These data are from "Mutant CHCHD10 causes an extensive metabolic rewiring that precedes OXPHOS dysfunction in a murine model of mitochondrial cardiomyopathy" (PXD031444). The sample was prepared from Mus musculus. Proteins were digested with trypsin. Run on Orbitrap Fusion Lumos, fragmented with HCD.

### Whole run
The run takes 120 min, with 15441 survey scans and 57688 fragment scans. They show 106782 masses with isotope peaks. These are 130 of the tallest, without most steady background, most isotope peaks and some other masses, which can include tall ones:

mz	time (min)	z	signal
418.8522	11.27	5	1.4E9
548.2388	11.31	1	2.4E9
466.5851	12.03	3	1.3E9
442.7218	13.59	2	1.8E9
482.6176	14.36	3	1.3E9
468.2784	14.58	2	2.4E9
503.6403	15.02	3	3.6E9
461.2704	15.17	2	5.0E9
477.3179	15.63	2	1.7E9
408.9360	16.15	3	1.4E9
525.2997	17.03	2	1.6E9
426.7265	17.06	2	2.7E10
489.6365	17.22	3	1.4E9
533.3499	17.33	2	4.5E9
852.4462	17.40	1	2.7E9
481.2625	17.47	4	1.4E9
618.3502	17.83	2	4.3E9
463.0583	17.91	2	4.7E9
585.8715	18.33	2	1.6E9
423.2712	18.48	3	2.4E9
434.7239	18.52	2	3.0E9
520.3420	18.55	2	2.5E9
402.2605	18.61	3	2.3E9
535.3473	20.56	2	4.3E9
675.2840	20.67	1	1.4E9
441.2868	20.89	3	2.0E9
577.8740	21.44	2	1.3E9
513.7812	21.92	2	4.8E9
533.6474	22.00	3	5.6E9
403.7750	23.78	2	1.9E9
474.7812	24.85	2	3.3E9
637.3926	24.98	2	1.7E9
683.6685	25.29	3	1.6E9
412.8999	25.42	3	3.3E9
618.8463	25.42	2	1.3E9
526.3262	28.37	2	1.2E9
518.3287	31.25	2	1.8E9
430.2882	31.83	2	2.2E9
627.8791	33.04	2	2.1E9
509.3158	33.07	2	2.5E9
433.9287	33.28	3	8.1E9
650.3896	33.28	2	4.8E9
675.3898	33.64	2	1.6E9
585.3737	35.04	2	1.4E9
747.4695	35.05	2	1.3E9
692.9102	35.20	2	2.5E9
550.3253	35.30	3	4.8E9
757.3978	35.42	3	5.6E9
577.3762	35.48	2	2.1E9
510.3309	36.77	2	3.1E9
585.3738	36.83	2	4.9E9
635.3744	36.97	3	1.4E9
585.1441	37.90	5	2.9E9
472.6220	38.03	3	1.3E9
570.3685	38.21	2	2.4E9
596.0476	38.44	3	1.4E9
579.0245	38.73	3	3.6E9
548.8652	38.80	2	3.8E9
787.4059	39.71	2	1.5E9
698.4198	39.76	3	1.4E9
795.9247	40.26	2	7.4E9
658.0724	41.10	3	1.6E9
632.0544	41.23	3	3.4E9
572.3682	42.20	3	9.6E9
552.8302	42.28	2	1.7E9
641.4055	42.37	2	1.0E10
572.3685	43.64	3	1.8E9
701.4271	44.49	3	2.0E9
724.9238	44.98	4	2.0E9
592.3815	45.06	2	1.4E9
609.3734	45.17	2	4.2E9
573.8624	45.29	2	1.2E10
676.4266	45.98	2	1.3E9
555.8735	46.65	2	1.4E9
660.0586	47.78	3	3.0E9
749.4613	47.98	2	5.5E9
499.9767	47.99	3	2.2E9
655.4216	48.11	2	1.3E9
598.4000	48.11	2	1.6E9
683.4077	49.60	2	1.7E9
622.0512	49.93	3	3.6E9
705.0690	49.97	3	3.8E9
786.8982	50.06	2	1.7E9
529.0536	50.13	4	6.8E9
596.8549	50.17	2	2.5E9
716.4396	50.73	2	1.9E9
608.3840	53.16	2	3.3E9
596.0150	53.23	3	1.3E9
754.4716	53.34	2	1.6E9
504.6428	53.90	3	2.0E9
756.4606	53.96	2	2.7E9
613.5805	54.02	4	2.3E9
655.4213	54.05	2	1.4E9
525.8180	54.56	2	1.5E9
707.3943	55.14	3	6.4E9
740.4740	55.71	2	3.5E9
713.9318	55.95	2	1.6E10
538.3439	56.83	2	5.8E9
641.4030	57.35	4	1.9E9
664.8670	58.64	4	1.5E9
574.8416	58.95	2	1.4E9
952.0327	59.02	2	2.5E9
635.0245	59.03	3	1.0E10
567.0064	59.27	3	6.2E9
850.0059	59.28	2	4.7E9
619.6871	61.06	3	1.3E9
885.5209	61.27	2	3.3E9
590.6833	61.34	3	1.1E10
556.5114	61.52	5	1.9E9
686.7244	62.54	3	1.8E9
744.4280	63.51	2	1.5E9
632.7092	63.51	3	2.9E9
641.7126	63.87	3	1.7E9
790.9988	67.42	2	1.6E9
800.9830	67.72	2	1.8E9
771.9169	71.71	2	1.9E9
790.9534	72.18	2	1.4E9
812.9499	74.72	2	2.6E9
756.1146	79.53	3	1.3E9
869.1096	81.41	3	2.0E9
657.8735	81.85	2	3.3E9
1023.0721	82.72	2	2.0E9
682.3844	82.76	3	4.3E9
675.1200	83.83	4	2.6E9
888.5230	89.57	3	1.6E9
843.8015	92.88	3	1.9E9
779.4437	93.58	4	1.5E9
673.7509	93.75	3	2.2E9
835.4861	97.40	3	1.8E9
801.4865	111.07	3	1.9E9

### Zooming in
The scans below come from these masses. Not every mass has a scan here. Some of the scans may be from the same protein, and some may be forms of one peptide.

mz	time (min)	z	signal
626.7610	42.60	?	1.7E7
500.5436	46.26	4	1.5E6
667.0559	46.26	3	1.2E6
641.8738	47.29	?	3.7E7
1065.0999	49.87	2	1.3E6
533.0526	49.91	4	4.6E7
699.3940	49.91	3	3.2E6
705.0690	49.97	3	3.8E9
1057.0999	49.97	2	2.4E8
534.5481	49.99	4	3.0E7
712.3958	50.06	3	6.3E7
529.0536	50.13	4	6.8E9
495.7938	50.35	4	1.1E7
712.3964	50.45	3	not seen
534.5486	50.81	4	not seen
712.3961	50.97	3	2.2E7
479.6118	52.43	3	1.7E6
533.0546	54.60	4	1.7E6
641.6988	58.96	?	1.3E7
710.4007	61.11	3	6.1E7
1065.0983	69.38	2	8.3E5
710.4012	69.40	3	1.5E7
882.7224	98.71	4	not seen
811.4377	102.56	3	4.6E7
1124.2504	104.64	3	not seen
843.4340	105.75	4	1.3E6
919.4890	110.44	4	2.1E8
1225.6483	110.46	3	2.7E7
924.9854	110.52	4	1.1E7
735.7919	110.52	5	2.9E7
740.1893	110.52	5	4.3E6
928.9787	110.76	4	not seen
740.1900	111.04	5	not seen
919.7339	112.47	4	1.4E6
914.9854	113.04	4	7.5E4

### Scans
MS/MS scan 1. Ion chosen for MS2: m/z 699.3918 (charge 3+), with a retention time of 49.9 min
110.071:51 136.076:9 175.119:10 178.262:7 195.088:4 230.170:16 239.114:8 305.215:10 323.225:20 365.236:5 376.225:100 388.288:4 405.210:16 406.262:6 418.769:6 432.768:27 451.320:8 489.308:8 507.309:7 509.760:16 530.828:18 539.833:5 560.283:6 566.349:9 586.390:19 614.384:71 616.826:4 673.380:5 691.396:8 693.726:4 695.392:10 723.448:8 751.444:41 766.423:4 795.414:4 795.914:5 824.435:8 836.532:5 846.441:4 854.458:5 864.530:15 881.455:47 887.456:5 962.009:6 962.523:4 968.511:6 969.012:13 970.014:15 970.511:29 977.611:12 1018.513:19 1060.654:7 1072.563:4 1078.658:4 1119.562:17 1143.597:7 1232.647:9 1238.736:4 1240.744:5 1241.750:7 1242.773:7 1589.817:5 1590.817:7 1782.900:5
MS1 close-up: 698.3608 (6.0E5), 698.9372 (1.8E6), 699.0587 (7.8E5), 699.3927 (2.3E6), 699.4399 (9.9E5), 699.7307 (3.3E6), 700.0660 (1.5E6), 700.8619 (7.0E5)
Likeliest peptide: [+304.2071]-N[-17.0265]LVHIITHGEEK[+304.2071]D [more likely than not, 70%]
Peaks accounted for: [(110.071, "imm H"), (195.088, "int HG"), (239.114, "int TH"), (305.215, "intact tag"), (376.225, "b4^2"), (432.768, "b5^2"), (489.308, "b6^2"), (509.760, "y6^2"), (530.828, "b7-H2O^2"), (539.833, "b7^2"), (560.283, "y7^2"), (566.349, "y2"), (586.390, "a3"), (614.384, "b3"), (616.826, "y8^2"), (691.396, "int EEK[+304.2071]"), (695.392, "y3"), (723.448, "a4"), (751.444, "b4"), (824.435, "y4"), (836.532, "a5"), (864.530, "b5"), (881.455, "y5"), (977.611, "b6"), (1018.513, "y6"), (1060.654, "b7-H2O"), (1078.658, "b7"), (1119.562, "y7"), (1232.647, "y8")]

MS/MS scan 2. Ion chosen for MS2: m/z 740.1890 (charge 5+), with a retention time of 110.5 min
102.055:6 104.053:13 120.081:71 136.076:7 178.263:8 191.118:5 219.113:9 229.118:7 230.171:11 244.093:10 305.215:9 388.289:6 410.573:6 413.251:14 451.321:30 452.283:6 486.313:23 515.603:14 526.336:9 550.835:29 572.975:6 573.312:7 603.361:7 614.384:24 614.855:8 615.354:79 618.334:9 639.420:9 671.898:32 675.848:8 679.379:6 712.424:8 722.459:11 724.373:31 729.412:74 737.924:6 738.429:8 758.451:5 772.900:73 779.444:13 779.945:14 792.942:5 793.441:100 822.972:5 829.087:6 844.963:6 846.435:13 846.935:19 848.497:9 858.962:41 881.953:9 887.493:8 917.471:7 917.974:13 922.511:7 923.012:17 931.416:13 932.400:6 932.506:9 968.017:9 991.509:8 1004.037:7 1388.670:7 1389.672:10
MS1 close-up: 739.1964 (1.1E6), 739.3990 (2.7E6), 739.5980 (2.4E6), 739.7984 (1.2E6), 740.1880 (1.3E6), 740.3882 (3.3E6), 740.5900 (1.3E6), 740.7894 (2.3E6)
Likeliest peptide: [+304.2071]-FSK[+304.2071]EEIDQMFAAFPPDVTGNLDYK[+304.2071], carrying a sodium ion in place of a proton (+21.982 Da) at an undetermined site [highly likely, 90%]
Peaks accounted for: [(102.055, "imm E"), (104.053, "imm M"), (120.081, "imm F"), (136.076, "imm Y"), (191.118, "int FA-CO"), (219.113, "int FA"), (229.118, "int ID"), (244.093, "int DQ"), (305.215, "intact tag"), (451.321, "y1"), (452.283, "b1"), (486.313, "b3^2"), (550.835, "b4^2"), (614.384, "y2"), (615.354, "b5^2"), (618.334, "y8^2"), (671.898, "b6^2"), (675.848, "y9^2"), (724.373, "y10^2"), (729.412, "b7^2"), (772.900, "y11^2"), (793.441, "b8^2"), (846.435, "y12^2"), (846.935, "y12^2+i"), (858.962, "b9^2"), (881.953, "y13^2"), (917.471, "y14^2"), (917.974, "y14^2+i"), (968.017, "b11^2")]

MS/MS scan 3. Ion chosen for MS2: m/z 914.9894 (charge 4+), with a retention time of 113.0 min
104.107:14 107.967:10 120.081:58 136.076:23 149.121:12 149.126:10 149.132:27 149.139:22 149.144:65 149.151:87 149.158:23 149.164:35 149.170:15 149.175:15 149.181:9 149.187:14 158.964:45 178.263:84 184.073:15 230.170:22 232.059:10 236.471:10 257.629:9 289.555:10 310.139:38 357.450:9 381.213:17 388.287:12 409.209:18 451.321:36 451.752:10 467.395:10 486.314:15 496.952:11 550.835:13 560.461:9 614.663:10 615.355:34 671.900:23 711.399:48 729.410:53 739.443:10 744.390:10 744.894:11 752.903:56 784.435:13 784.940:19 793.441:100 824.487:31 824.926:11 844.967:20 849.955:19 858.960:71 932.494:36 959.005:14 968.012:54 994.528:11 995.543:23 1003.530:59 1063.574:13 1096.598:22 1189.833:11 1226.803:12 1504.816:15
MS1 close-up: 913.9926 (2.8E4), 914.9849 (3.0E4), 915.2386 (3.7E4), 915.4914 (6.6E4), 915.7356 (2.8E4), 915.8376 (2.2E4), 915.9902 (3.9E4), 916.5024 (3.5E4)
Against scan 2, this peptide measures about 39.98 Da lighter. Recurring here: scan 2's b4^2, b5^2, b6^2, b7^2, b8^2, b9^2, b11^2 and y1. Moved by the same mass, divided by the ion's charge: scan 2's y11^2 to 752.903.
Likeliest peptide: [+304.2071]-FSK[+304.2071]EEIDQMFAAFPPDVTGNLD[-18.0106]YK[+304.2071] [highly likely, 85%]
Peaks accounted for: [(120.081, "imm F"), (136.076, "imm Y"), (310.139, "int PPD"), (409.209, "int PPDV"), (451.321, "y1"), (486.314, "b3^2"), (550.835, "b4^2"), (615.355, "b5^2"), (671.900, "b6^2"), (711.399, "y3"), (729.410, "b7^2"), (744.390, "y11-NH3^2"), (744.894, "y11-NH3^2+i"), (752.903, "y11^2"), (784.435, "b8-H2O^2"), (784.940, "b8-H2O^2+i"), (793.441, "b8^2"), (824.487, "y4"), (849.955, "b9-H2O^2"), (858.960, "b9^2"), (932.494, "b10^2"), (959.005, "b11-H2O^2"), (968.012, "b11^2"), (994.528, "b12-H2O^2"), (995.543, "y6"), (1003.530, "b12^2"), (1096.598, "y7")]

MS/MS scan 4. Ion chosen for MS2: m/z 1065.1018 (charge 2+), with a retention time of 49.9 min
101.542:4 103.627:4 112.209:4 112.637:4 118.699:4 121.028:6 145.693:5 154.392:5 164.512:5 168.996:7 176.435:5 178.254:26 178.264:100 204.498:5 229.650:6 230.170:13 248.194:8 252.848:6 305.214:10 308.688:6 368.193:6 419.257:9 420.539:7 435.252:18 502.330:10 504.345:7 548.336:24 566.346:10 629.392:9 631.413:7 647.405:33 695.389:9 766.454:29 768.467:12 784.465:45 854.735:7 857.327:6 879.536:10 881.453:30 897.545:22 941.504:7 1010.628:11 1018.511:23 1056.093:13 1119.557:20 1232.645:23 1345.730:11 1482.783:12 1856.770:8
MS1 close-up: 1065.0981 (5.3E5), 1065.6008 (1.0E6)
Likeliest peptide: unknown

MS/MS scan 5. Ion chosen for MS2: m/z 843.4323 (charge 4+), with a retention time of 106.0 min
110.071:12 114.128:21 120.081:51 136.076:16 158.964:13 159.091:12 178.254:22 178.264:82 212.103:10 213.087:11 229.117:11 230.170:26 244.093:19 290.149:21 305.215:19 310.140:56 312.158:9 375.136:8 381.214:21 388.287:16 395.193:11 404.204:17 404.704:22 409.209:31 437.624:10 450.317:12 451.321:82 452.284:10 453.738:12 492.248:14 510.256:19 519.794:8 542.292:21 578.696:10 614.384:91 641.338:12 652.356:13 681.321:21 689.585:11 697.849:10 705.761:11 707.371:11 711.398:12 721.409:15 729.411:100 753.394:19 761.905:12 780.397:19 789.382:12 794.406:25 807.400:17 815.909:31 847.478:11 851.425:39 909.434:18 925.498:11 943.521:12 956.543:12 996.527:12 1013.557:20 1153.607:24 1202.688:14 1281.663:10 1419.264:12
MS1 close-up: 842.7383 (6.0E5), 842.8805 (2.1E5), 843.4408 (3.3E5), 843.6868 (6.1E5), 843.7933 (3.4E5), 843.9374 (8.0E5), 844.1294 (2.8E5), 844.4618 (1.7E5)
Likeliest peptide: FSK[+304.2071]EEIDQMFAAFPPDVTGNLDYK[+304.2071] [almost certain, 99%]
Peaks accounted for: [(120.081, "imm F"), (136.076, "imm Y"), (213.087, "int PD"), (229.117, "int ID"), (244.093, "int DQ"), (290.149, "int FAA"), (305.215, "intact tag"), (310.140, "int PPD"), (312.158, "int PDV"), (375.136, "int DQM"), (409.209, "int PPDV"), (451.321, "y1"), (510.256, "int PPDVT"), (519.794, "b6^2"), (614.384, "y2"), (641.338, "b8^2"), (697.849, "b9-H2O^2"), (711.398, "y3-H2O"), (729.411, "y3"), (753.394, "y11-NH3^2"), (761.905, "y11^2"), (780.397, "b10^2"), (807.400, "b11-NH3^2"), (815.909, "b11^2"), (851.425, "b12^2"), (925.498, "b5"), (956.543, "y5"), (996.527, "y6-NH3"), (1013.557, "y6"), (1153.607, "b7"), (1281.663, "b8")]

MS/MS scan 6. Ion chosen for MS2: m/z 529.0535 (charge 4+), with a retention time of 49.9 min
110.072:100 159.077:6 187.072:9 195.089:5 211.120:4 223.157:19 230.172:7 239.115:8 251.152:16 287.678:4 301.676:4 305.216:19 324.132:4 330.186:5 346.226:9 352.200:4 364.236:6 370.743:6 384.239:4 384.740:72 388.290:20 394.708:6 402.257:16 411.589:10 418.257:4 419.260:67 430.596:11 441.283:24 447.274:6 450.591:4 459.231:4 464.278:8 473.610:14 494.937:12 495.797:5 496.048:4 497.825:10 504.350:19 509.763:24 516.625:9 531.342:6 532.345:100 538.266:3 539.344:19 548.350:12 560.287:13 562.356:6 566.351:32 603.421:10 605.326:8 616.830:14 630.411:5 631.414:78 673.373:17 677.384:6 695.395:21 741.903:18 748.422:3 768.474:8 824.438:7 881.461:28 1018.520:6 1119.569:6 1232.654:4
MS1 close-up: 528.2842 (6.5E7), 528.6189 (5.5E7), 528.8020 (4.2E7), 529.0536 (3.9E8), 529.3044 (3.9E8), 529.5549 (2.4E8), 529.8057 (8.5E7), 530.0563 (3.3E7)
Likeliest peptide: [+304.2071]-NLVHIITHGEEK[+304.2071]D [almost certain, 99%]
Peaks accounted for: [(110.072, "imm H"), (159.077, "int GE-CO"), (187.072, "int GE"), (195.089, "int HG"), (211.120, "int TH-CO"), (223.157, "int HI-CO"), (239.115, "int TH"), (251.152, "int HI"), (305.216, "intact tag"), (324.132, "int HGE"), (352.200, "int ITH"), (364.236, "int HII"), (384.740, "b4^2"), (411.589, "b8^3"), (419.260, "b1"), (430.596, "b9^3"), (441.283, "b5^2"), (473.610, "b10^3"), (494.937, "y10^3"), (497.825, "b6^2"), (504.350, "a2"), (509.763, "y6^2"), (516.625, "b11^3"), (532.345, "b2"), (539.344, "b7-H2O^2"), (548.350, "b7^2"), (560.287, "y7^2"), (562.356, "int EK[+304.2071]"), (566.351, "y2"), (603.421, "a3"), (616.830, "y8^2"), (631.414, "b3"), (673.373, "y9^2"), (677.384, "y3-H2O"), (695.395, "y3"), (741.903, "y10^2"), (748.422, "int GEEK[+304.2071]"), (768.474, "b4"), (824.438, "y4"), (881.461, "y5"), (1018.520, "y6"), (1119.569, "y7"), (1232.654, "y8")]

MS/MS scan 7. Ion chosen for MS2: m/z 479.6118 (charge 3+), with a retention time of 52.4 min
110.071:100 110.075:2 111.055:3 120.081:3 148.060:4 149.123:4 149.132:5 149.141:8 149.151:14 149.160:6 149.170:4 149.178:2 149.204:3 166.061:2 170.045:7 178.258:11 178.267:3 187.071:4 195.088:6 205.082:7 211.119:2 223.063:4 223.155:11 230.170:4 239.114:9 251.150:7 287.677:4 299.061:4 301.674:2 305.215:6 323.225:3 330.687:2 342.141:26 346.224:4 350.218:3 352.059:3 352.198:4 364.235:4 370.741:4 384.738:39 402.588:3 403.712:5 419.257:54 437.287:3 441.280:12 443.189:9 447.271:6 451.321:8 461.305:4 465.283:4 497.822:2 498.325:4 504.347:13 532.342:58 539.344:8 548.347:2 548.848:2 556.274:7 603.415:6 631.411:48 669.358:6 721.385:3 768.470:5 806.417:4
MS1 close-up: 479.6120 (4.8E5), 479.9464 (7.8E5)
Compared with scan 6, this peptide measures about 676.37 Da lighter. The peaks in common include scan 6's b1, b2, b3, b4, b4^2, b5^2, b6^2 and b7^2. Shifted by that mass, divided by the ion's charge: that scan's y6 to 342.141 (y3 here), y7 to 443.189 (y4 here), y8 to 556.274 (y5 here), y10^2 to 403.712 (y7^2 here).
Likeliest peptide: [+304.2071]-NLVHIITHGE [almost certain, 99%]
Peaks accounted for: [(110.071, "imm H"), (148.060, "y1"), (187.071, "y2-H2O"), (195.088, "int HG"), (205.082, "y2"), (211.119, "int TH-CO"), (223.155, "int HI-CO"), (239.114, "int TH"), (251.150, "int HI"), (305.215, "intact tag"), (342.141, "y3"), (350.218, "int LVH"), (352.198, "int ITH"), (364.235, "int HII"), (384.738, "b4^2"), (403.712, "y7^2"), (419.257, "b1"), (441.280, "b5^2"), (443.189, "y4"), (465.283, "int HIIT"), (497.822, "b6^2"), (504.347, "a2"), (532.342, "b2"), (539.344, "b7-H2O^2"), (548.347, "b7^2"), (548.848, "b7^2+i"), (556.274, "y5"), (603.415, "a3"), (631.411, "b3"), (669.358, "y6"), (768.470, "b4"), (806.417, "y7")]

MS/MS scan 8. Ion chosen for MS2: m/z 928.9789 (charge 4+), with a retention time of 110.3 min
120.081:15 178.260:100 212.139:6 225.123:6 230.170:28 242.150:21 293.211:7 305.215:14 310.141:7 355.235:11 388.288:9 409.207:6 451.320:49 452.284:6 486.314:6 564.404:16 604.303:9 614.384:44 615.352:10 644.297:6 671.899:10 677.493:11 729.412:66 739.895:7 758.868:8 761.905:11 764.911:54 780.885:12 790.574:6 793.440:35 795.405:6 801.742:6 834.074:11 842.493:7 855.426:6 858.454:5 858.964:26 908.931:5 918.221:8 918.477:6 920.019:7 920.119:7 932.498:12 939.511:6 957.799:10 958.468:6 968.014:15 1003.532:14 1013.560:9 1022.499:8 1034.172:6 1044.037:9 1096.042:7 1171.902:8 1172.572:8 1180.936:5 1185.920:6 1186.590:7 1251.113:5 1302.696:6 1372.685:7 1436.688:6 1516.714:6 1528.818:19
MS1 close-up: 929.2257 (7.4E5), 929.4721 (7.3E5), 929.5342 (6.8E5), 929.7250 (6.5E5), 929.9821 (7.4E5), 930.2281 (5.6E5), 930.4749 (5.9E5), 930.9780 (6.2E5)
Likeliest peptide: [+304.2071]-FSK[+304.2071]EEIDQM[+15.9949]FAAFPPDVTGNLDYK[+304.2071], carrying a sodium ion in place of a proton (+21.982 Da) at an undetermined site [about even, 40%]
Peaks accounted for: [(120.081, "imm F"), (305.215, "intact tag"), (310.141, "int PPD"), (409.207, "int PPDV"), (451.320, "y1"), (452.284, "b1"), (486.314, "b3^2"), (614.384, "y2"), (615.352, "b5^2"), (671.899, "b6^2"), (729.412, "y3"), (761.905, "y11^2"), (842.493, "y4"), (939.511, "y5-NH3"), (1013.560, "y6")]

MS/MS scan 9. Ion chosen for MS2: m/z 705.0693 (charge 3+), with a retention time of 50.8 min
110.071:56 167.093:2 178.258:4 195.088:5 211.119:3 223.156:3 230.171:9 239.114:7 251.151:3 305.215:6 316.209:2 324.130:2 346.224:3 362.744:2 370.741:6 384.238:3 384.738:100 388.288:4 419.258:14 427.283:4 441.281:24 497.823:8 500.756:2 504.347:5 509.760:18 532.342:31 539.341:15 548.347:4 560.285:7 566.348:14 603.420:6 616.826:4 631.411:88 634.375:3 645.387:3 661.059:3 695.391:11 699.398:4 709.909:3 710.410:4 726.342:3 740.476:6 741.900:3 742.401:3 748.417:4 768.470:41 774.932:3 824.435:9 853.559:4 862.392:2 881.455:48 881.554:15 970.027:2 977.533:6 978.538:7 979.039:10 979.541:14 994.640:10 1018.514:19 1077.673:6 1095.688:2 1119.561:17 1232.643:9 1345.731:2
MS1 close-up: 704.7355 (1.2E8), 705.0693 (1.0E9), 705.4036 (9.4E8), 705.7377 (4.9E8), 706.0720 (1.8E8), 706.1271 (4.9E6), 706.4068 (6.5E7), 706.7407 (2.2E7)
Same neutral mass as scan 6, at another charge. Recurring here: scan 6's y5, y6, y6^2, y7, y7^2, y8, y8^2 and y10^2.
Likeliest peptide: [+304.2071]-NLVHIITHGEEK[+304.2071]D [almost certain, 99%]
Peaks accounted for: [(110.071, "imm H"), (167.093, "int HG-CO"), (195.088, "int HG"), (211.119, "int TH-CO"), (223.156, "int HI-CO"), (239.114, "int TH"), (251.151, "int HI"), (305.215, "intact tag"), (324.130, "int HGE"), (384.738, "b4^2"), (419.258, "b1"), (441.281, "b5^2"), (497.823, "b6^2"), (500.756, "y6-H2O^2"), (504.347, "a2"), (509.760, "y6^2"), (532.342, "b2"), (539.341, "b7-H2O^2"), (548.347, "b7^2"), (560.285, "y7^2"), (566.348, "y2"), (603.420, "a3"), (616.826, "y8^2"), (631.411, "b3"), (645.387, "b9^2"), (695.391, "y3"), (699.398, "precursor-NH3^3"), (709.909, "b10^2"), (710.410, "b10^2+i"), (740.476, "a4"), (741.900, "y10^2"), (742.401, "y10^2+i"), (748.417, "int GEEK[+304.2071]"), (768.470, "b4"), (824.435, "y4"), (853.559, "a5"), (881.455, "y5"), (881.554, "b5"), (994.640, "b6"), (1018.514, "y6"), (1077.673, "b7-H2O"), (1095.688, "b7"), (1119.561, "y7"), (1232.643, "y8"), (1345.731, "y9")]

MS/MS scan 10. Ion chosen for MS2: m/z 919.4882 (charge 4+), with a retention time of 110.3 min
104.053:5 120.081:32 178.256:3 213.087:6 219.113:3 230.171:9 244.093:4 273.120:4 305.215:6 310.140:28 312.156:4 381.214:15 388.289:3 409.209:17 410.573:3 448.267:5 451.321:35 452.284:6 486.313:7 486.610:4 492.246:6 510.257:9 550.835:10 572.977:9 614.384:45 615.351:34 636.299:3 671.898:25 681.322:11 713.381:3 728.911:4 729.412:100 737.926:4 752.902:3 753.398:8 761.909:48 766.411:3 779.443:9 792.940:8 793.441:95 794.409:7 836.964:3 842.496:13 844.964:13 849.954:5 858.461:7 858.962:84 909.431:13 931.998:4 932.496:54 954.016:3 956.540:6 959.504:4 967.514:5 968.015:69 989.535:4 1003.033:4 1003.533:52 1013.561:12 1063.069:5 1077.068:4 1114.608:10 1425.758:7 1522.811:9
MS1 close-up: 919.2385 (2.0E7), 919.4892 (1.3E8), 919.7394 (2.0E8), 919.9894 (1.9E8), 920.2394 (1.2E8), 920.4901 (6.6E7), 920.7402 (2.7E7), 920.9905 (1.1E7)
Against scan 5, the neutral mass is about 304.22 Da heavier. Shared peaks include that scan's y1, y2, y3, y5, y6 and y11^2. Shifted by that mass, divided by the ion's charge: scan 5's b6^2 to 671.898, b8^2 to 793.441, b10^2 to 932.496, b11^2 to 968.015, b12^2 to 1003.533.
Likeliest peptide: [+304.2071]-FSK[+304.2071]EEIDQMFAAFPPDVTGNLDYK[+304.2071] [almost certain, 99%]
Peaks accounted for: [(104.053, "imm M"), (120.081, "imm F"), (213.087, "int PD"), (219.113, "int FA"), (244.093, "int DQ"), (273.120, "int TGN"), (305.215, "intact tag"), (310.140, "int PPD"), (312.156, "int PDV"), (409.209, "int PPDV"), (451.321, "y1"), (452.284, "b1"), (486.313, "b3^2"), (510.257, "int PPDVT"), (550.835, "b4^2"), (614.384, "y2"), (615.351, "b5^2"), (671.898, "b6^2"), (713.381, "y10^2"), (729.412, "y3"), (752.902, "y11-H2O^2"), (753.398, "y11-NH3^2"), (761.909, "y11^2"), (793.441, "b8^2"), (842.496, "y4"), (849.954, "b9-H2O^2"), (858.962, "b9^2"), (932.496, "b10^2"), (956.540, "y5"), (959.504, "b11-NH3^2"), (968.015, "b11^2"), (1003.533, "b12^2"), (1013.561, "y6"), (1077.068, "b13^2"), (1114.608, "y7"), (1425.758, "y10"), (1522.811, "y11")]

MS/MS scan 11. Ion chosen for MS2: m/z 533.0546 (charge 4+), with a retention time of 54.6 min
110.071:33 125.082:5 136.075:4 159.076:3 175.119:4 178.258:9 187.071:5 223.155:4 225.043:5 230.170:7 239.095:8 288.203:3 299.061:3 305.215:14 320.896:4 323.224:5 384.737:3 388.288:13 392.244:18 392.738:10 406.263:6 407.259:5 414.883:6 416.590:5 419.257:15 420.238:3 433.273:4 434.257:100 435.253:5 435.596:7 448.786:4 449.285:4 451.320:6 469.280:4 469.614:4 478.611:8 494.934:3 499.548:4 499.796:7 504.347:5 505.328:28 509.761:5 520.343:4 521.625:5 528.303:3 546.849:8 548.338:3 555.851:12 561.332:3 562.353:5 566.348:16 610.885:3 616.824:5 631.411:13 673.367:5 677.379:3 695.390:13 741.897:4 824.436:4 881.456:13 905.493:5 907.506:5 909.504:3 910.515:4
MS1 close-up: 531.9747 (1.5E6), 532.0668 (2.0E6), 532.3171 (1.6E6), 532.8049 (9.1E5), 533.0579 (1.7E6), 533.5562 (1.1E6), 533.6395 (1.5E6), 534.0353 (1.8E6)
Relative to scan 9, this peptide measures about 16.00 Da heavier. The peaks in common include that scan's b1, b3, y2, y3, y4, y5, y6^2 and y8^2. Shifted by that mass, divided by the ion's charge: scan 9's b4^2 to 392.738, b5^2 to 449.285.
Likeliest peptide: [+304.2071]-NLVH[+15.9949]IITHGEEK[+304.2071]D [more likely than not, 75%]
Peaks accounted for: [(110.071, "imm H"), (305.215, "intact tag"), (392.738, "b4^2"), (419.257, "b1"), (449.285, "b5^2"), (504.347, "a2"), (509.761, "y6^2"), (548.338, "y2-H2O"), (566.348, "y2"), (616.824, "y8^2"), (631.411, "b3"), (673.367, "y9^2"), (677.379, "y3-H2O"), (695.390, "y3"), (824.436, "y4"), (881.456, "y5")]

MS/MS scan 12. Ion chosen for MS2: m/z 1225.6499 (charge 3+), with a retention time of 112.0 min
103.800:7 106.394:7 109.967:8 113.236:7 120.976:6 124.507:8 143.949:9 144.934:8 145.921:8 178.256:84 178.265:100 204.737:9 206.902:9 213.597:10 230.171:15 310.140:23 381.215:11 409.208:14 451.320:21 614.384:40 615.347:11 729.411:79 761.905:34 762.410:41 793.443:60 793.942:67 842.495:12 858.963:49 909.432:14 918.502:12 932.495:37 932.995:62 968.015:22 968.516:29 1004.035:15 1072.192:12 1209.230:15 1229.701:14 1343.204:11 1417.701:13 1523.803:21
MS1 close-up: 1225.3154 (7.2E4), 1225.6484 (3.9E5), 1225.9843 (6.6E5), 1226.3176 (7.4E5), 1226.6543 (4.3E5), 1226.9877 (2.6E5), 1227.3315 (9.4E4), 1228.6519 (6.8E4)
Same neutral mass as scan 10, at another charge, but 2 min later. Recurring here: that scan's b9^2, b10^2, b11^2, y1, y2, y3, y4 and y11^2.
Likeliest peptide: [+304.2071]-FSK[+304.2071]EEIDQMFAAFPPDVTGNLDYK[+304.2071] [highly likely, 90%]
Peaks accounted for: [(310.140, "int PPD"), (409.208, "int PPDV"), (451.320, "y1"), (614.384, "y2"), (729.411, "y3"), (761.905, "y11^2"), (762.410, "y11^2+i"), (793.443, "b8^2"), (793.942, "b8^2+i"), (842.495, "y4"), (858.963, "b9^2"), (932.495, "b10^2"), (932.995, "b10^2+i"), (968.015, "b11^2"), (968.516, "b11^2+i"), (1229.701, "b5")]

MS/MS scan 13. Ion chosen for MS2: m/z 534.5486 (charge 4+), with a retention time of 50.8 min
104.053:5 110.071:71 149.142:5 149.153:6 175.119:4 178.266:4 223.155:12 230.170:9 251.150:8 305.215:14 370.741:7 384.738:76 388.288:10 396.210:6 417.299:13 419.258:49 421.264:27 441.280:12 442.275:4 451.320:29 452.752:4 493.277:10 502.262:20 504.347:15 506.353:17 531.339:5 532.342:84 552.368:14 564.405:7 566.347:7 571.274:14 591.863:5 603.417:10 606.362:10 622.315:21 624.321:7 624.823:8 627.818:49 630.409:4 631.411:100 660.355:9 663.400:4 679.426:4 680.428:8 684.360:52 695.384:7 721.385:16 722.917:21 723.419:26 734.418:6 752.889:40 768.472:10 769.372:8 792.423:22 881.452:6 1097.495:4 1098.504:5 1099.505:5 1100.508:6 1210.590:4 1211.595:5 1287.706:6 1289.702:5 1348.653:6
Compared with scan 9, this peptide measures about 21.98 Da heavier. The peaks in common include scan 9's b1, b2, b3, b4, b4^2, b5^2, y2 and y3. Moved by the same mass, divided by the ion's charge: that scan's y7^2 to 571.274, y8^2 to 627.818, y10^2 to 752.889.
Likeliest peptide: [+304.2071]-NLVHIITHGEEK[+304.2071]D, carrying a sodium ion in place of a proton (+21.982 Da) at an undetermined site [highly likely, 90%]
Peaks accounted for: [(110.071, "imm H"), (223.155, "int HI-CO"), (251.150, "int HI"), (305.215, "intact tag"), (384.738, "b4^2"), (419.258, "b1"), (441.280, "b5^2"), (502.262, "y10^3"), (504.347, "a2"), (532.342, "b2"), (566.347, "y2"), (571.274, "y7^2"), (603.417, "a3"), (627.818, "y8^2"), (631.411, "b3"), (684.360, "y9^2"), (695.384, "y3"), (752.889, "y10^2"), (768.472, "b4")]

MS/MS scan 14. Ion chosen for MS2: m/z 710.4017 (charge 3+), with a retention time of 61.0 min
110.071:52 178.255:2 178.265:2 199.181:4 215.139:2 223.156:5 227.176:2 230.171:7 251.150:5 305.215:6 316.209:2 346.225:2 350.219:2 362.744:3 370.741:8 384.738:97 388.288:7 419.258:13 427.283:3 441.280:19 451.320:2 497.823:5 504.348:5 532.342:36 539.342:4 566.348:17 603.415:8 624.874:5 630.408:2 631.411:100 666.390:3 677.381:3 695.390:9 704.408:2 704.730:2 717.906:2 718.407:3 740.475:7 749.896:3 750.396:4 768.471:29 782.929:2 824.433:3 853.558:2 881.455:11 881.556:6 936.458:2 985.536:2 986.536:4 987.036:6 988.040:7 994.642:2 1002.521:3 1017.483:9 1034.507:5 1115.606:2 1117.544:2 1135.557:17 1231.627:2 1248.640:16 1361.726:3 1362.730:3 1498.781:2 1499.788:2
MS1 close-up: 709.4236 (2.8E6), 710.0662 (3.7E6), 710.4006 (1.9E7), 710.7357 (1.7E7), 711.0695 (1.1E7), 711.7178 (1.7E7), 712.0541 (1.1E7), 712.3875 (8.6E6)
Against scan 9, the neutral mass is about 16.00 Da heavier. The peaks in common include scan 9's b5, b5^2, b6, b6^2, y2, y3, y4 and y5. Moved by the same mass, divided by the ion's charge: scan 9's b10^2 to 717.906, y6 to 1034.507, y7 to 1135.557, y8 to 1248.640, y9 to 1361.726.
Likeliest peptide: [+304.2071]-NLVHIITH[+15.9949]GEEK[+304.2071]D [highly likely, 90%]
Peaks accounted for: [(110.071, "imm H"), (199.181, "int II-CO"), (215.139, "int IT"), (223.156, "int HI-CO"), (227.176, "int II"), (251.150, "int HI"), (305.215, "intact tag"), (350.219, "int LVH"), (384.738, "b4^2"), (419.258, "b1"), (441.280, "b5^2"), (497.823, "b6^2"), (504.348, "a2"), (532.342, "b2"), (539.342, "b7-H2O^2"), (566.348, "y2"), (603.415, "a3"), (624.874, "b8^2"), (631.411, "b3"), (677.381, "y3-H2O"), (695.390, "y3"), (704.730, "precursor-NH3^3"), (717.906, "b10^2"), (740.475, "a4"), (749.896, "y10^2"), (750.396, "y10^2+i"), (768.471, "b4"), (824.433, "y4"), (853.558, "a5"), (881.455, "y5"), (881.556, "b5"), (994.642, "b6"), (1017.483, "y6-NH3"), (1034.507, "y6"), (1117.544, "y7-H2O"), (1135.557, "y7"), (1248.640, "y8"), (1361.726, "y9"), (1362.730, "y9+i"), (1498.781, "y10"), (1499.788, "y10+i")]

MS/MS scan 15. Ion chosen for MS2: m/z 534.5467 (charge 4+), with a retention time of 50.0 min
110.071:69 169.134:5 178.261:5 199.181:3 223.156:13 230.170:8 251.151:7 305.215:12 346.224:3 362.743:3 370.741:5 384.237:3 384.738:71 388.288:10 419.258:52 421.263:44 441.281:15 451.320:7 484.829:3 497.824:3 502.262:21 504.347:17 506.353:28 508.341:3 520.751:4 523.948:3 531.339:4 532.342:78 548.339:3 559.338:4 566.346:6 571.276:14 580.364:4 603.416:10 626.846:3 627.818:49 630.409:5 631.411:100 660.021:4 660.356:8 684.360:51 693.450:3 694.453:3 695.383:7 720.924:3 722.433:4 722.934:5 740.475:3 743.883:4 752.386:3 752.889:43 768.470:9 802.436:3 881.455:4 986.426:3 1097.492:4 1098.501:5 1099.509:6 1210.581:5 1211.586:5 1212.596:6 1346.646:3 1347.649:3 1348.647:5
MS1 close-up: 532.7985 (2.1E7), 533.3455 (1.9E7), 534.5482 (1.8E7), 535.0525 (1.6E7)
Likeliest peptide: no reliable match

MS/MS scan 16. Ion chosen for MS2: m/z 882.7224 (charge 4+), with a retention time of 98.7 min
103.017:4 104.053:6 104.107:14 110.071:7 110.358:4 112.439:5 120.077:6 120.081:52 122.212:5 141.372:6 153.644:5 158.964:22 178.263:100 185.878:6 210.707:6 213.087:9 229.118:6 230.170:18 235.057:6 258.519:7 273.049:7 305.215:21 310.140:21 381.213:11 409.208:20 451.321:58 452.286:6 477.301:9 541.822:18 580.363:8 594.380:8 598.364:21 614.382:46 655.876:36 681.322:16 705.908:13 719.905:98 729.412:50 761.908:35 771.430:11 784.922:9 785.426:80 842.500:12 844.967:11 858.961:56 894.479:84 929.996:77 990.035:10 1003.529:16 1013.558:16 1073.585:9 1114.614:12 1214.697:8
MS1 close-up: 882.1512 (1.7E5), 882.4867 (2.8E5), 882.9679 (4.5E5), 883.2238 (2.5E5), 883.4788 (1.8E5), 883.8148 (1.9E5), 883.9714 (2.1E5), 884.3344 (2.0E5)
Against scan 10, the neutral mass is about 147.06 Da lighter. The peaks in common include that scan's y1, y2, y3, y4, y6, y7 and y11^2. Moved by the same mass, divided by the ion's charge: scan 10's b4^2 to 477.301 (b3^2 here), b5^2 to 541.822 (b4^2 here), b6^2 to 598.364 (b5^2 here), b8^2 to 719.905 (b7^2 here), b9^2 to 785.426 (b8^2 here).
Likeliest peptide: [+304.2071]-SK[+304.2071]EEIDQMFAAFPPDVTGNLDYK[+304.2071] [almost certain, 99%]
Peaks accounted for: [(104.053, "imm M"), (120.081, "imm F"), (213.087, "int PD"), (229.118, "int ID"), (305.215, "intact tag"), (310.140, "int PPD"), (409.208, "int PPDV"), (451.321, "y1"), (477.301, "b3^2"), (541.822, "b4^2"), (598.364, "b5^2"), (614.382, "y2"), (655.876, "b6^2"), (719.905, "b7^2"), (729.412, "y3"), (761.908, "y11^2"), (785.426, "b8^2"), (842.500, "y4"), (858.961, "b9^2"), (894.479, "b10^2"), (929.996, "b11^2"), (1003.529, "b12^2"), (1013.558, "y6"), (1114.614, "y7")]

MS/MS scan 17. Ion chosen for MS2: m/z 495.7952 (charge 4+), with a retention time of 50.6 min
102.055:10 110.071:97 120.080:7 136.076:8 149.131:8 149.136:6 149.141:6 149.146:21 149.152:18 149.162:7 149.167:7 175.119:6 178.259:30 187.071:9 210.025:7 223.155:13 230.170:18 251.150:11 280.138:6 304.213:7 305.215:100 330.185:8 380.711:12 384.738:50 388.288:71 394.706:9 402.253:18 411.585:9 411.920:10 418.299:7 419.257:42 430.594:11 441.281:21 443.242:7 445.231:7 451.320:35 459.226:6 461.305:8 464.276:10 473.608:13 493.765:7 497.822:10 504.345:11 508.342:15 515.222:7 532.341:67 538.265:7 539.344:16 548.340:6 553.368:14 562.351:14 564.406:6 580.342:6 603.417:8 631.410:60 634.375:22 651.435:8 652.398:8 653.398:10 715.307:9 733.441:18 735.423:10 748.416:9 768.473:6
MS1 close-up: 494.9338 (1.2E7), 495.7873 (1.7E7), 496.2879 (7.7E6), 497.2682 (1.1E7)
Compared with scan 6, this peptide measures about 133.03 Da lighter. Shared peaks include that scan's b4, b4^2, b5^2, b6^2, b7^2, b8^3, b9^3 and b10^3. Moved by the same mass, divided by the ion's charge: that scan's y3 to 562.351 (y2 here), y5 to 748.416 (y4 here), y6^2 to 443.242 (y5^2 here), y7^2 to 493.765 (y6^2 here).
Likeliest peptide: [+304.2071]-NLVHIITHGEE[-18.0106]K[+304.2071] [more likely than not, 75%]; alternatively [+304.2071]-NLVHIITHGE[-18.0106]EK[+304.2071] [less likely, 10%]
Positional isomers that this scan does not fully resolve.
Peaks accounted for (first sequence): [(102.055, "imm E"), (110.071, "imm H"), (187.071, "int GE"), (223.155, "int HI-CO"), (251.150, "int HI"), (305.215, "intact tag"), (384.738, "b4^2"), (411.585, "b8^3"), (411.920, "b8^3+i"), (419.257, "b1"), (430.594, "b9^3"), (441.281, "b5^2"), (443.242, "y5^2"), (451.320, "y1"), (473.608, "b10^3"), (493.765, "y6^2"), (497.822, "b6^2"), (504.345, "a2"), (532.341, "b2"), (539.344, "b7-H2O^2"), (548.340, "b7^2"), (562.351, "y2"), (603.417, "a3"), (631.410, "b3"), (748.416, "y4"), (768.473, "b4")]

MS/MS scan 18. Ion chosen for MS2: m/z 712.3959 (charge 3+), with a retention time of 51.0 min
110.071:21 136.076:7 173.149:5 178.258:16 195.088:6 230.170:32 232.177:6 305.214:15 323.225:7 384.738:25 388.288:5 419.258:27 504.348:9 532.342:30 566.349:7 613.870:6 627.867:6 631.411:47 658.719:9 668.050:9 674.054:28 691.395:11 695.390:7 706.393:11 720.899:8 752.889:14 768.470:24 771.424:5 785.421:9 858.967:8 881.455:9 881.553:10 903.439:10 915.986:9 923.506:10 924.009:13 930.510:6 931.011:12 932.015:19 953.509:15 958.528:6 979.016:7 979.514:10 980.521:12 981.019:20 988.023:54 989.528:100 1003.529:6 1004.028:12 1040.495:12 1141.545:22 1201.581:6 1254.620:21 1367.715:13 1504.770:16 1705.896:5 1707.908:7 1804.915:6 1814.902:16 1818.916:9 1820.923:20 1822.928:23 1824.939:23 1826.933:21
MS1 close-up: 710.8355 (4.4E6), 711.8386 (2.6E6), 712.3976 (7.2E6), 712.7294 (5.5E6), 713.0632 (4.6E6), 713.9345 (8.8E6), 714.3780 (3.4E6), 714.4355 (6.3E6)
The same neutral mass as scan 13, in a different charge state and at about the same time. Shared peaks include scan 13's b1, b2, b3, b4, b4^2, y2, y3 and y10^2.
Likeliest peptide: [+304.2071]-NLVHIITHGEEK[+304.2071]D with a sodium ion in place of a proton (+21.982 Da) (unlocalised) [highly likely, 90%]
Peaks accounted for: [(110.071, "imm H"), (305.214, "intact tag"), (384.738, "b4^2"), (419.258, "b1"), (504.348, "a2"), (532.342, "b2"), (566.349, "y2"), (631.411, "b3"), (695.390, "y3"), (706.393, "precursor-H2O^3"), (720.899, "b10^2"), (752.889, "y10^2"), (768.470, "b4"), (785.421, "b11^2"), (858.967, "y12^2"), (881.553, "b5"), (903.439, "y5"), (1040.495, "y6"), (1141.545, "y7"), (1254.620, "y8"), (1367.715, "y9"), (1504.770, "y10")]

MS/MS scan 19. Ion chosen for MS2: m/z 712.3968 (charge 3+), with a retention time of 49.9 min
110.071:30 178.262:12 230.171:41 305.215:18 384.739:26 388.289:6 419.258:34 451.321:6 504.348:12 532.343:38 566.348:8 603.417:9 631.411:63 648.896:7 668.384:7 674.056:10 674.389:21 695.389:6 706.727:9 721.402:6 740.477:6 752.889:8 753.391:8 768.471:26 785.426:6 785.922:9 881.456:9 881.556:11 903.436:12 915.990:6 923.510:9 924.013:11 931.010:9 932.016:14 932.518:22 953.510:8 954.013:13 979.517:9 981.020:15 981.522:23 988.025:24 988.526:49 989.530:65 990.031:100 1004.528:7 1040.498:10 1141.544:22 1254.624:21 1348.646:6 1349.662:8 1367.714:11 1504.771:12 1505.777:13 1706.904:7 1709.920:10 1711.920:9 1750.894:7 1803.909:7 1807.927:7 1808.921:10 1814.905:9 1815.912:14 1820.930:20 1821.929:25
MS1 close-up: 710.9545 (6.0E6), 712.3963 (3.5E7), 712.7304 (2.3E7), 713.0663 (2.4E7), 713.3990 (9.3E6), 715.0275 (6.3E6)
Same precursor as scan 18. Recurring here: that scan's y3, y5, y6, y7, y8, y9, y10 and y10^2.
Likeliest peptide: [+304.2071]-NLVHIITHGEEK[+304.2071]D plus a sodium ion in place of a proton (+21.982 Da), site not determined [highly likely, 90%]
Peaks accounted for: [(110.071, "imm H"), (305.215, "intact tag"), (384.739, "b4^2"), (419.258, "b1"), (504.348, "a2"), (532.343, "b2"), (566.348, "y2"), (603.417, "a3"), (631.411, "b3"), (695.389, "y3"), (706.727, "precursor-NH3^3"), (740.477, "a4"), (752.889, "y10^2"), (753.391, "y10^2+i"), (768.471, "b4"), (785.426, "b11^2"), (785.922, "b11^2+i"), (881.556, "b5"), (903.436, "y5"), (1040.498, "y6"), (1141.544, "y7"), (1254.624, "y8"), (1367.714, "y9"), (1504.771, "y10"), (1505.777, "y10+i")]

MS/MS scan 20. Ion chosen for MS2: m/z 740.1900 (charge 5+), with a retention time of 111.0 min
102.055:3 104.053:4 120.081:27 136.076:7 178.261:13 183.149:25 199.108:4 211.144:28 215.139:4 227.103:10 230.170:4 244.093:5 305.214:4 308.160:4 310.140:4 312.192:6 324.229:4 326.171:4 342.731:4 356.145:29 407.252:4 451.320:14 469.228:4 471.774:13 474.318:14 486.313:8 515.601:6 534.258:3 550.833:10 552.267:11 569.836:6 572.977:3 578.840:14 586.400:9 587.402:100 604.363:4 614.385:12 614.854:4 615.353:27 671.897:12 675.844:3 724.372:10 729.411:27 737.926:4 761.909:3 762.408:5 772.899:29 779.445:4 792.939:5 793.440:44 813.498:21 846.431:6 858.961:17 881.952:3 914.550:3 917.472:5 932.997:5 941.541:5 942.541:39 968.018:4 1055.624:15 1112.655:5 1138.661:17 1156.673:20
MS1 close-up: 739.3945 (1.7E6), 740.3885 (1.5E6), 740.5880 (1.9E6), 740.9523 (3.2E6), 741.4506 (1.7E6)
The same precursor as scan 2. A modification may sit on another residue here, which would move the fragments between the two sites. Shared peaks include scan 2's y1, y2, y9^2, y10^2, y11^2, y12^2, y13^2 and y14^2.
Likeliest peptide: [+304.2071]-FSK[+304.2071]EEIDQMFAAFPPDVTGNLDYK[+304.2071] with a sodium ion in place of a proton (+21.982 Da); the site is not settled [highly likely, 90%]
Peaks accounted for: [(102.055, "imm E"), (104.053, "imm M"), (120.081, "imm F"), (136.076, "imm Y"), (305.214, "intact tag"), (451.320, "y1"), (486.313, "b3^2"), (550.833, "b4^2"), (614.385, "y2"), (615.353, "b5^2"), (671.897, "b6^2"), (675.844, "y9^2"), (724.372, "y10^2"), (729.411, "y3"), (772.899, "y11^2"), (793.440, "b8^2"), (846.431, "y12^2"), (858.961, "b9^2"), (881.952, "y13^2"), (917.472, "y14^2"), (968.018, "b11^2")]

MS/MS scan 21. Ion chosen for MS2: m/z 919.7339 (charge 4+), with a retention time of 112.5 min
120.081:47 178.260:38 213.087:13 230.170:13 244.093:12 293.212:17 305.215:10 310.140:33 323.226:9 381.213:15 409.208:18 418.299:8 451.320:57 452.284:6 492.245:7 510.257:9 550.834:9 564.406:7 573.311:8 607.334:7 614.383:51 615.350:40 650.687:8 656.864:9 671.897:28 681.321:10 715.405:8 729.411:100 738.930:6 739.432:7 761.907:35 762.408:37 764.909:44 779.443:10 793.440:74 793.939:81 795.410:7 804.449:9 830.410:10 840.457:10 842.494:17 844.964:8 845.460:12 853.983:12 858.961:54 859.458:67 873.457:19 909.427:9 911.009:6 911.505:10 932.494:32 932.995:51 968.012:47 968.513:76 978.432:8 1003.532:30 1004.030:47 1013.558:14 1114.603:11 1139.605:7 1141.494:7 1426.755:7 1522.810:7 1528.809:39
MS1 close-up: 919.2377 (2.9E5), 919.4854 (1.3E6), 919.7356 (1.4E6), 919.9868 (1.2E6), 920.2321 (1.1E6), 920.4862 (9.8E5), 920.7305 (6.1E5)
Likeliest peptide: [+304.2071]-FSK[+304.2071]EEIDQMFAAFPPDVTGNLDYK[+304.2071] isolated at M+1 [more likely than not, 80%]
Peaks accounted for: [(120.081, "imm F"), (213.087, "int PD"), (244.093, "int DQ"), (305.215, "intact tag"), (310.140, "int PPD"), (409.208, "int PPDV"), (451.320, "y1"), (452.284, "b1"), (510.257, "int PPDVT"), (550.834, "b4^2"), (614.383, "y2"), (615.350, "b5^2"), (671.897, "b6^2"), (729.411, "y3"), (761.907, "y11^2"), (762.408, "y11^2+i"), (793.440, "b8^2"), (793.939, "b8^2+i"), (842.494, "y4"), (858.961, "b9^2"), (859.458, "b9^2+i"), (932.494, "b10^2"), (932.995, "b10^2+i"), (968.012, "b11^2"), (968.513, "b11^2+i"), (1003.532, "b12^2"), (1004.030, "b12^2+i"), (1013.558, "y6"), (1114.603, "y7"), (1522.810, "y11")]

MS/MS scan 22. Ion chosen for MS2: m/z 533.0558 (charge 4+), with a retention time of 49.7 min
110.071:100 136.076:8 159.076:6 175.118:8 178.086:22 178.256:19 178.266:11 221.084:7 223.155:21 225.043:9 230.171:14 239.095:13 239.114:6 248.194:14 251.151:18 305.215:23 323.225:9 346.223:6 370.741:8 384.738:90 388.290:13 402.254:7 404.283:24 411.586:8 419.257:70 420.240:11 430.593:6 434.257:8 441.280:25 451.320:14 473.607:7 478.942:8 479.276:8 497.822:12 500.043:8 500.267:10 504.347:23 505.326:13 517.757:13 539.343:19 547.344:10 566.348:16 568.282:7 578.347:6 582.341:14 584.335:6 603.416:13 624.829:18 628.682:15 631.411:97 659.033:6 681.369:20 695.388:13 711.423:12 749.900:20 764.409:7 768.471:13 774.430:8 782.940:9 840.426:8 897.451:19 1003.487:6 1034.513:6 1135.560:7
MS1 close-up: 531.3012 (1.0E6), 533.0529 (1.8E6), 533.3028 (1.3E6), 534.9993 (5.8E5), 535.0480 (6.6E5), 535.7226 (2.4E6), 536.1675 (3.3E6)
Likeliest peptide: unassigned

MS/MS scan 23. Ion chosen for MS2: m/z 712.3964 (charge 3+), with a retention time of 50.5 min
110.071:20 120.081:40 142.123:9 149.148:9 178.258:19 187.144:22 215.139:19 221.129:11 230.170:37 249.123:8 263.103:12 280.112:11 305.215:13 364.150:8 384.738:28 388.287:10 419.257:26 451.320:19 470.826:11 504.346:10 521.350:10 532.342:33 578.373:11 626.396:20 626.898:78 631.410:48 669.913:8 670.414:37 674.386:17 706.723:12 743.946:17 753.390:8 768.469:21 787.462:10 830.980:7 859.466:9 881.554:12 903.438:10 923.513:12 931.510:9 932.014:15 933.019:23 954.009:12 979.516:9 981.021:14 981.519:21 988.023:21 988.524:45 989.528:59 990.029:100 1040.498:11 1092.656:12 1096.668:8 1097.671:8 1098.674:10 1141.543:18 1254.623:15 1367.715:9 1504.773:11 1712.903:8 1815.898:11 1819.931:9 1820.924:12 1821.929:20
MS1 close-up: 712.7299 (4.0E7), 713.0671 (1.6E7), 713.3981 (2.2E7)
The same precursor as scan 19. A modification may sit on another residue here, which would move the fragments between the two sites. Recurring here: that scan's b4^2, b5, y5, y6, y7, y8, y9 and y10.
Likeliest peptide: [+304.2071]-NLVHIITHGEEK[+304.2071]D, carrying a sodium ion in place of a proton (+21.982 Da) at an undetermined site [highly likely, 90%]
Peaks accounted for: [(110.071, "imm H"), (305.215, "intact tag"), (384.738, "b4^2"), (419.257, "b1"), (504.346, "a2"), (532.342, "b2"), (631.410, "b3"), (706.723, "precursor-NH3^3"), (768.469, "b4"), (881.554, "b5"), (903.438, "y5"), (1040.498, "y6"), (1141.543, "y7"), (1254.623, "y8"), (1367.715, "y9"), (1504.773, "y10")]

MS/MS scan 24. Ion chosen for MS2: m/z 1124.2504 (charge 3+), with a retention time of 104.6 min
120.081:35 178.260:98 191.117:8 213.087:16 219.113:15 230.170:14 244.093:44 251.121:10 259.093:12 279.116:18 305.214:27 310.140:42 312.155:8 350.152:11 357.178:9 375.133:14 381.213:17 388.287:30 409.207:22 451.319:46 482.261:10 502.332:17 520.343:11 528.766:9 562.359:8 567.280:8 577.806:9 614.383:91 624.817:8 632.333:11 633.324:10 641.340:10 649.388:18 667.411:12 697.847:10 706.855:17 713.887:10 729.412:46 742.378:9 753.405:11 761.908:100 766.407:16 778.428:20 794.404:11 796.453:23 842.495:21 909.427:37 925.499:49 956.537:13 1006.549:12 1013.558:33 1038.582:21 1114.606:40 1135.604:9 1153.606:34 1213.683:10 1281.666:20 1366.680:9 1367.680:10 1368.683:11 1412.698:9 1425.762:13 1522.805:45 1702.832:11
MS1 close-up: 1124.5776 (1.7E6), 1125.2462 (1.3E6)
Same neutral mass as scan 5, in a different charge state. Shared peaks include that scan's b8, b8^2, y1, y2, y3, y5, y6 and y11^2.
Likeliest peptide: FSK[+304.2071]EEIDQMFAAFPPDVTGNLDYK[+304.2071] [almost certain, 99%]
Peaks accounted for: [(120.081, "imm F"), (191.117, "int FA-CO"), (213.087, "int PD"), (219.113, "int FA"), (244.093, "int DQ"), (251.121, "int MF-CO"), (259.093, "int EE"), (279.116, "int MF"), (305.214, "intact tag"), (310.140, "int PPD"), (312.155, "int PDV"), (350.152, "int MFA"), (357.178, "int IDQ"), (375.133, "int DQM"), (409.207, "int PPDV"), (451.319, "y1"), (502.332, "int SK[+304.2071]-H2O"), (520.343, "int SK[+304.2071]"), (567.280, "int PPDVTG"), (614.383, "y2"), (632.333, "b8-H2O^2"), (641.340, "b8^2"), (649.388, "int SK[+304.2071]E"), (667.411, "b3"), (697.847, "b9-H2O^2"), (706.855, "b9^2"), (729.412, "y3"), (761.908, "y11^2"), (778.428, "int SK[+304.2071]EE"), (796.453, "b4"), (842.495, "y4"), (925.499, "b5"), (956.537, "y5"), (1013.558, "y6"), (1038.582, "b6"), (1114.606, "y7"), (1135.604, "b7-H2O"), (1153.606, "b7"), (1213.683, "y8"), (1281.666, "b8"), (1412.698, "b9"), (1425.762, "y10"), (1522.805, "y11")]

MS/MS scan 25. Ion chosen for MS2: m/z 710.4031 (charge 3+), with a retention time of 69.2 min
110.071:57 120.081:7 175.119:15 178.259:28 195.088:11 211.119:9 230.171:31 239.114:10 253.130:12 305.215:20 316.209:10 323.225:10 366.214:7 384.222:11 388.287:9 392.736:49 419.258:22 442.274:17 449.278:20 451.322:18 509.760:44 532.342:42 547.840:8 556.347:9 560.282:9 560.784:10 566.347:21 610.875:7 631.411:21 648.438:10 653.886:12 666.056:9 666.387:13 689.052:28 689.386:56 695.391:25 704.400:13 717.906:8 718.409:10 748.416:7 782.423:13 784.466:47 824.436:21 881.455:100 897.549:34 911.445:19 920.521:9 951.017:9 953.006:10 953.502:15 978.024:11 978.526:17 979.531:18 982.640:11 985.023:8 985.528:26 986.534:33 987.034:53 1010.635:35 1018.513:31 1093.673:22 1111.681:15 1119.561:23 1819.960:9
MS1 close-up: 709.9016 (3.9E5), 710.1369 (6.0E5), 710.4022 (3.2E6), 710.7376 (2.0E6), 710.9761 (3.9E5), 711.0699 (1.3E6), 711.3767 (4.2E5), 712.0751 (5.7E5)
Same precursor as scan 14, but 8 min later. A modification may sit on another residue here, which would move the fragments between the two sites. The peaks in common include that scan's b1, b2, b3, b10^2, y2, y3, y4 and y5.
Likeliest peptide: [+304.2071]-NLVH[+15.9949]IITHGEEK[+304.2071]D [highly likely, 90%]
Peaks accounted for: [(110.071, "imm H"), (195.088, "int HG"), (211.119, "int TH-CO"), (239.114, "int TH"), (253.130, "int VH[+15.9949]"), (305.215, "intact tag"), (366.214, "int LVH[+15.9949]"), (384.222, "b4-NH3^2"), (392.736, "b4^2"), (419.258, "b1"), (449.278, "b5^2"), (509.760, "y6^2"), (532.342, "b2"), (556.347, "b7^2"), (560.282, "y7^2"), (560.784, "y7^2+i"), (566.347, "y2"), (631.411, "b3"), (695.391, "y3"), (704.400, "precursor-H2O^3"), (717.906, "b10^2"), (718.409, "b10^2+i"), (748.416, "int GEEK[+304.2071]"), (782.423, "b11^2"), (784.466, "b4"), (824.436, "y4"), (881.455, "y5"), (897.549, "b5"), (982.640, "a6"), (1010.635, "b6"), (1018.513, "y6"), (1093.673, "b7-H2O"), (1111.681, "b7"), (1119.561, "y7")]

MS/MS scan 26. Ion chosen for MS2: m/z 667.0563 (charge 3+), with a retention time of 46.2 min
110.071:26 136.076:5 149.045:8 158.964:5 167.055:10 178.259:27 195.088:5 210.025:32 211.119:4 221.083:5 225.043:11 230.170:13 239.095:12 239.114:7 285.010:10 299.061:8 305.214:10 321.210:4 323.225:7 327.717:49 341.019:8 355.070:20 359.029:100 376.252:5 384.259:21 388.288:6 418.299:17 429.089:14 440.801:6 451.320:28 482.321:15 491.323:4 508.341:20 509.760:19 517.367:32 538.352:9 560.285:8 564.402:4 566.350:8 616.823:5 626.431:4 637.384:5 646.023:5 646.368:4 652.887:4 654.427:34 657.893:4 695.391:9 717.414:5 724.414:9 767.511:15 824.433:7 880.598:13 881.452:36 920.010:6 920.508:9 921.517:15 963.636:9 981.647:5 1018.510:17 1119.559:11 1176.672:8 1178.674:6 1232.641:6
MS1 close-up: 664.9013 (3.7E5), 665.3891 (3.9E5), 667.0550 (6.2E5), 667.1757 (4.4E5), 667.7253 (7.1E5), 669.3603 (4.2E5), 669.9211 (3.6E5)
Relative to scan 6, this peptide measures about 114.04 Da lighter. Shared peaks include that scan's y4, y5, y6, y6^2, y7, y7^2, y8 and y8^2. Shifted by that mass, divided by the ion's charge: that scan's b2 to 418.299 (b1 here), b3 to 517.367 (b2 here), b4 to 654.427 (b3 here), b4^2 to 327.717 (b3^2 here), b5^2 to 384.259 (b4^2 here).
Likeliest peptide: [+304.2071]-LVHIITHGEEK[+304.2071]D [almost certain, 99%]
Peaks accounted for: [(110.071, "imm H"), (195.088, "int HG"), (211.119, "int TH-CO"), (239.114, "int TH"), (305.214, "intact tag"), (327.717, "b3^2"), (384.259, "b4^2"), (418.299, "b1"), (440.801, "b5^2"), (482.321, "b6-H2O^2"), (491.323, "b6^2"), (509.760, "y6^2"), (517.367, "b2"), (560.285, "y7^2"), (566.350, "y2"), (616.823, "y8^2"), (626.431, "a3"), (652.887, "b9^2"), (654.427, "b3"), (695.391, "y3"), (717.414, "b10^2"), (767.511, "b4"), (824.433, "y4"), (880.598, "b5"), (881.452, "y5"), (963.636, "b6-H2O"), (981.647, "b6"), (1018.510, "y6"), (1119.559, "y7"), (1232.641, "y8")]

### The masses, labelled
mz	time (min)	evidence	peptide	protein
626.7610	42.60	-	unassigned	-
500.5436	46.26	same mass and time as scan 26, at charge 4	[+304.2071]-LVHIITHGEEK[+304.2071]D	Myl2
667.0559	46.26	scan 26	[+304.2071]-LVHIITHGEEK[+304.2071]D	Myl2
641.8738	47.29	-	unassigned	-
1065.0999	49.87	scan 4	unassigned	-
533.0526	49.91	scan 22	unassigned	-
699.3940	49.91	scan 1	[+304.2071]-N[-17.0265]LVHIITHGEEK[+304.2071]D (uncertain)	Myl2, if the peptide is right
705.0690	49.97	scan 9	[+304.2071]-NLVHIITHGEEK[+304.2071]D	Myl2
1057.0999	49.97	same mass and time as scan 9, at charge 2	[+304.2071]-NLVHIITHGEEK[+304.2071]D	Myl2
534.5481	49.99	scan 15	unassigned	-
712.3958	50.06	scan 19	[+304.2071]-NLVHIITHGEEK[+304.2071]D with a sodium ion in place of a proton (+21.982 Da) (unlocalised)	Myl2
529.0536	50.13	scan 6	[+304.2071]-NLVHIITHGEEK[+304.2071]D	Myl2
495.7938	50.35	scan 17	[+304.2071]-NLVHIITHGEE[-18.0106]K[+304.2071] (site uncertain)	Myl2
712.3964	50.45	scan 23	[+304.2071]-NLVHIITHGEEK[+304.2071]D with a sodium ion in place of a proton (+21.982 Da); the site is not settled	Myl2
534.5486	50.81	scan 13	[+304.2071]-NLVHIITHGEEK[+304.2071]D + a sodium ion in place of a proton (+21.982 Da) (site open)	Myl2
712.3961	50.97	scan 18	[+304.2071]-NLVHIITHGEEK[+304.2071]D + a sodium ion in place of a proton (+21.982 Da) (site open)	Myl2
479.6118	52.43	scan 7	[+304.2071]-NLVHIITHGE	Myl2
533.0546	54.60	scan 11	[+304.2071]-NLVH[+15.9949]IITHGEEK[+304.2071]D (uncertain)	Myl2, if the peptide is right
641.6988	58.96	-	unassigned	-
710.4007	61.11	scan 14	[+304.2071]-NLVHIITH[+15.9949]GEEK[+304.2071]D	Myl2
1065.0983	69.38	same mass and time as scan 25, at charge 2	[+304.2071]-NLVH[+15.9949]IITHGEEK[+304.2071]D	Myl2
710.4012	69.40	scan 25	[+304.2071]-NLVH[+15.9949]IITHGEEK[+304.2071]D	Myl2
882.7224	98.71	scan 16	[+304.2071]-SK[+304.2071]EEIDQMFAAFPPDVTGNLDYK[+304.2071]	Myl2
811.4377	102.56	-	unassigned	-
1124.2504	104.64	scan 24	FSK[+304.2071]EEIDQMFAAFPPDVTGNLDYK[+304.2071]	Myl2
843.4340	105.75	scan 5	FSK[+304.2071]EEIDQMFAAFPPDVTGNLDYK[+304.2071]	Myl2
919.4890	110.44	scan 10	[+304.2071]-FSK[+304.2071]EEIDQMFAAFPPDVTGNLDYK[+304.2071]	Myl2
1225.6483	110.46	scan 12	[+304.2071]-FSK[+304.2071]EEIDQMFAAFPPDVTGNLDYK[+304.2071]	Myl2
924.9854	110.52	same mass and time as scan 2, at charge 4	[+304.2071]-FSK[+304.2071]EEIDQMFAAFPPDVTGNLDYK[+304.2071] and a sodium ion in place of a proton (+21.982 Da), position not fixed by the fragments	Myl2
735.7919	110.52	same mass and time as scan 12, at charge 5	[+304.2071]-FSK[+304.2071]EEIDQMFAAFPPDVTGNLDYK[+304.2071]	Myl2
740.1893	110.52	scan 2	[+304.2071]-FSK[+304.2071]EEIDQMFAAFPPDVTGNLDYK[+304.2071] + a sodium ion in place of a proton (+21.982 Da) (site open)	Myl2
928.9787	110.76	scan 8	[+304.2071]-FSK[+304.2071]EEIDQM[+15.9949]FAAFPPDVTGNLDYK[+304.2071] and a sodium ion in place of a proton (+21.982 Da), position not fixed by the fragments (only a guess)	Myl2, if the peptide is right
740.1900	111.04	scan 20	[+304.2071]-FSK[+304.2071]EEIDQMFAAFPPDVTGNLDYK[+304.2071], carrying a sodium ion in place of a proton (+21.982 Da) at an undetermined site	Myl2
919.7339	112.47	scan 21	[+304.2071]-FSK[+304.2071]EEIDQMFAAFPPDVTGNLDYK[+304.2071] isolated at M+1 (uncertain)	Myl2, if the peptide is right
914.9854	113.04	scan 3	[+304.2071]-FSK[+304.2071]EEIDQMFAAFPPDVTGNLD[-18.0106]YK[+304.2071]	Myl2

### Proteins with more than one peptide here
- Scans 2, 3, 5, 6, 7, 9, 10, 12, 13, 14, 16, 17, 18, 19, 20, 23, 24, 25 and 26: 6 peptides of Myosin regulatory light chain 2, ventricular/cardiac muscle isoform (Myl2, P51667). These scans cover residues 130-166 of its 166 residues. Scans 1, 8, 11 and 21 may belong here too.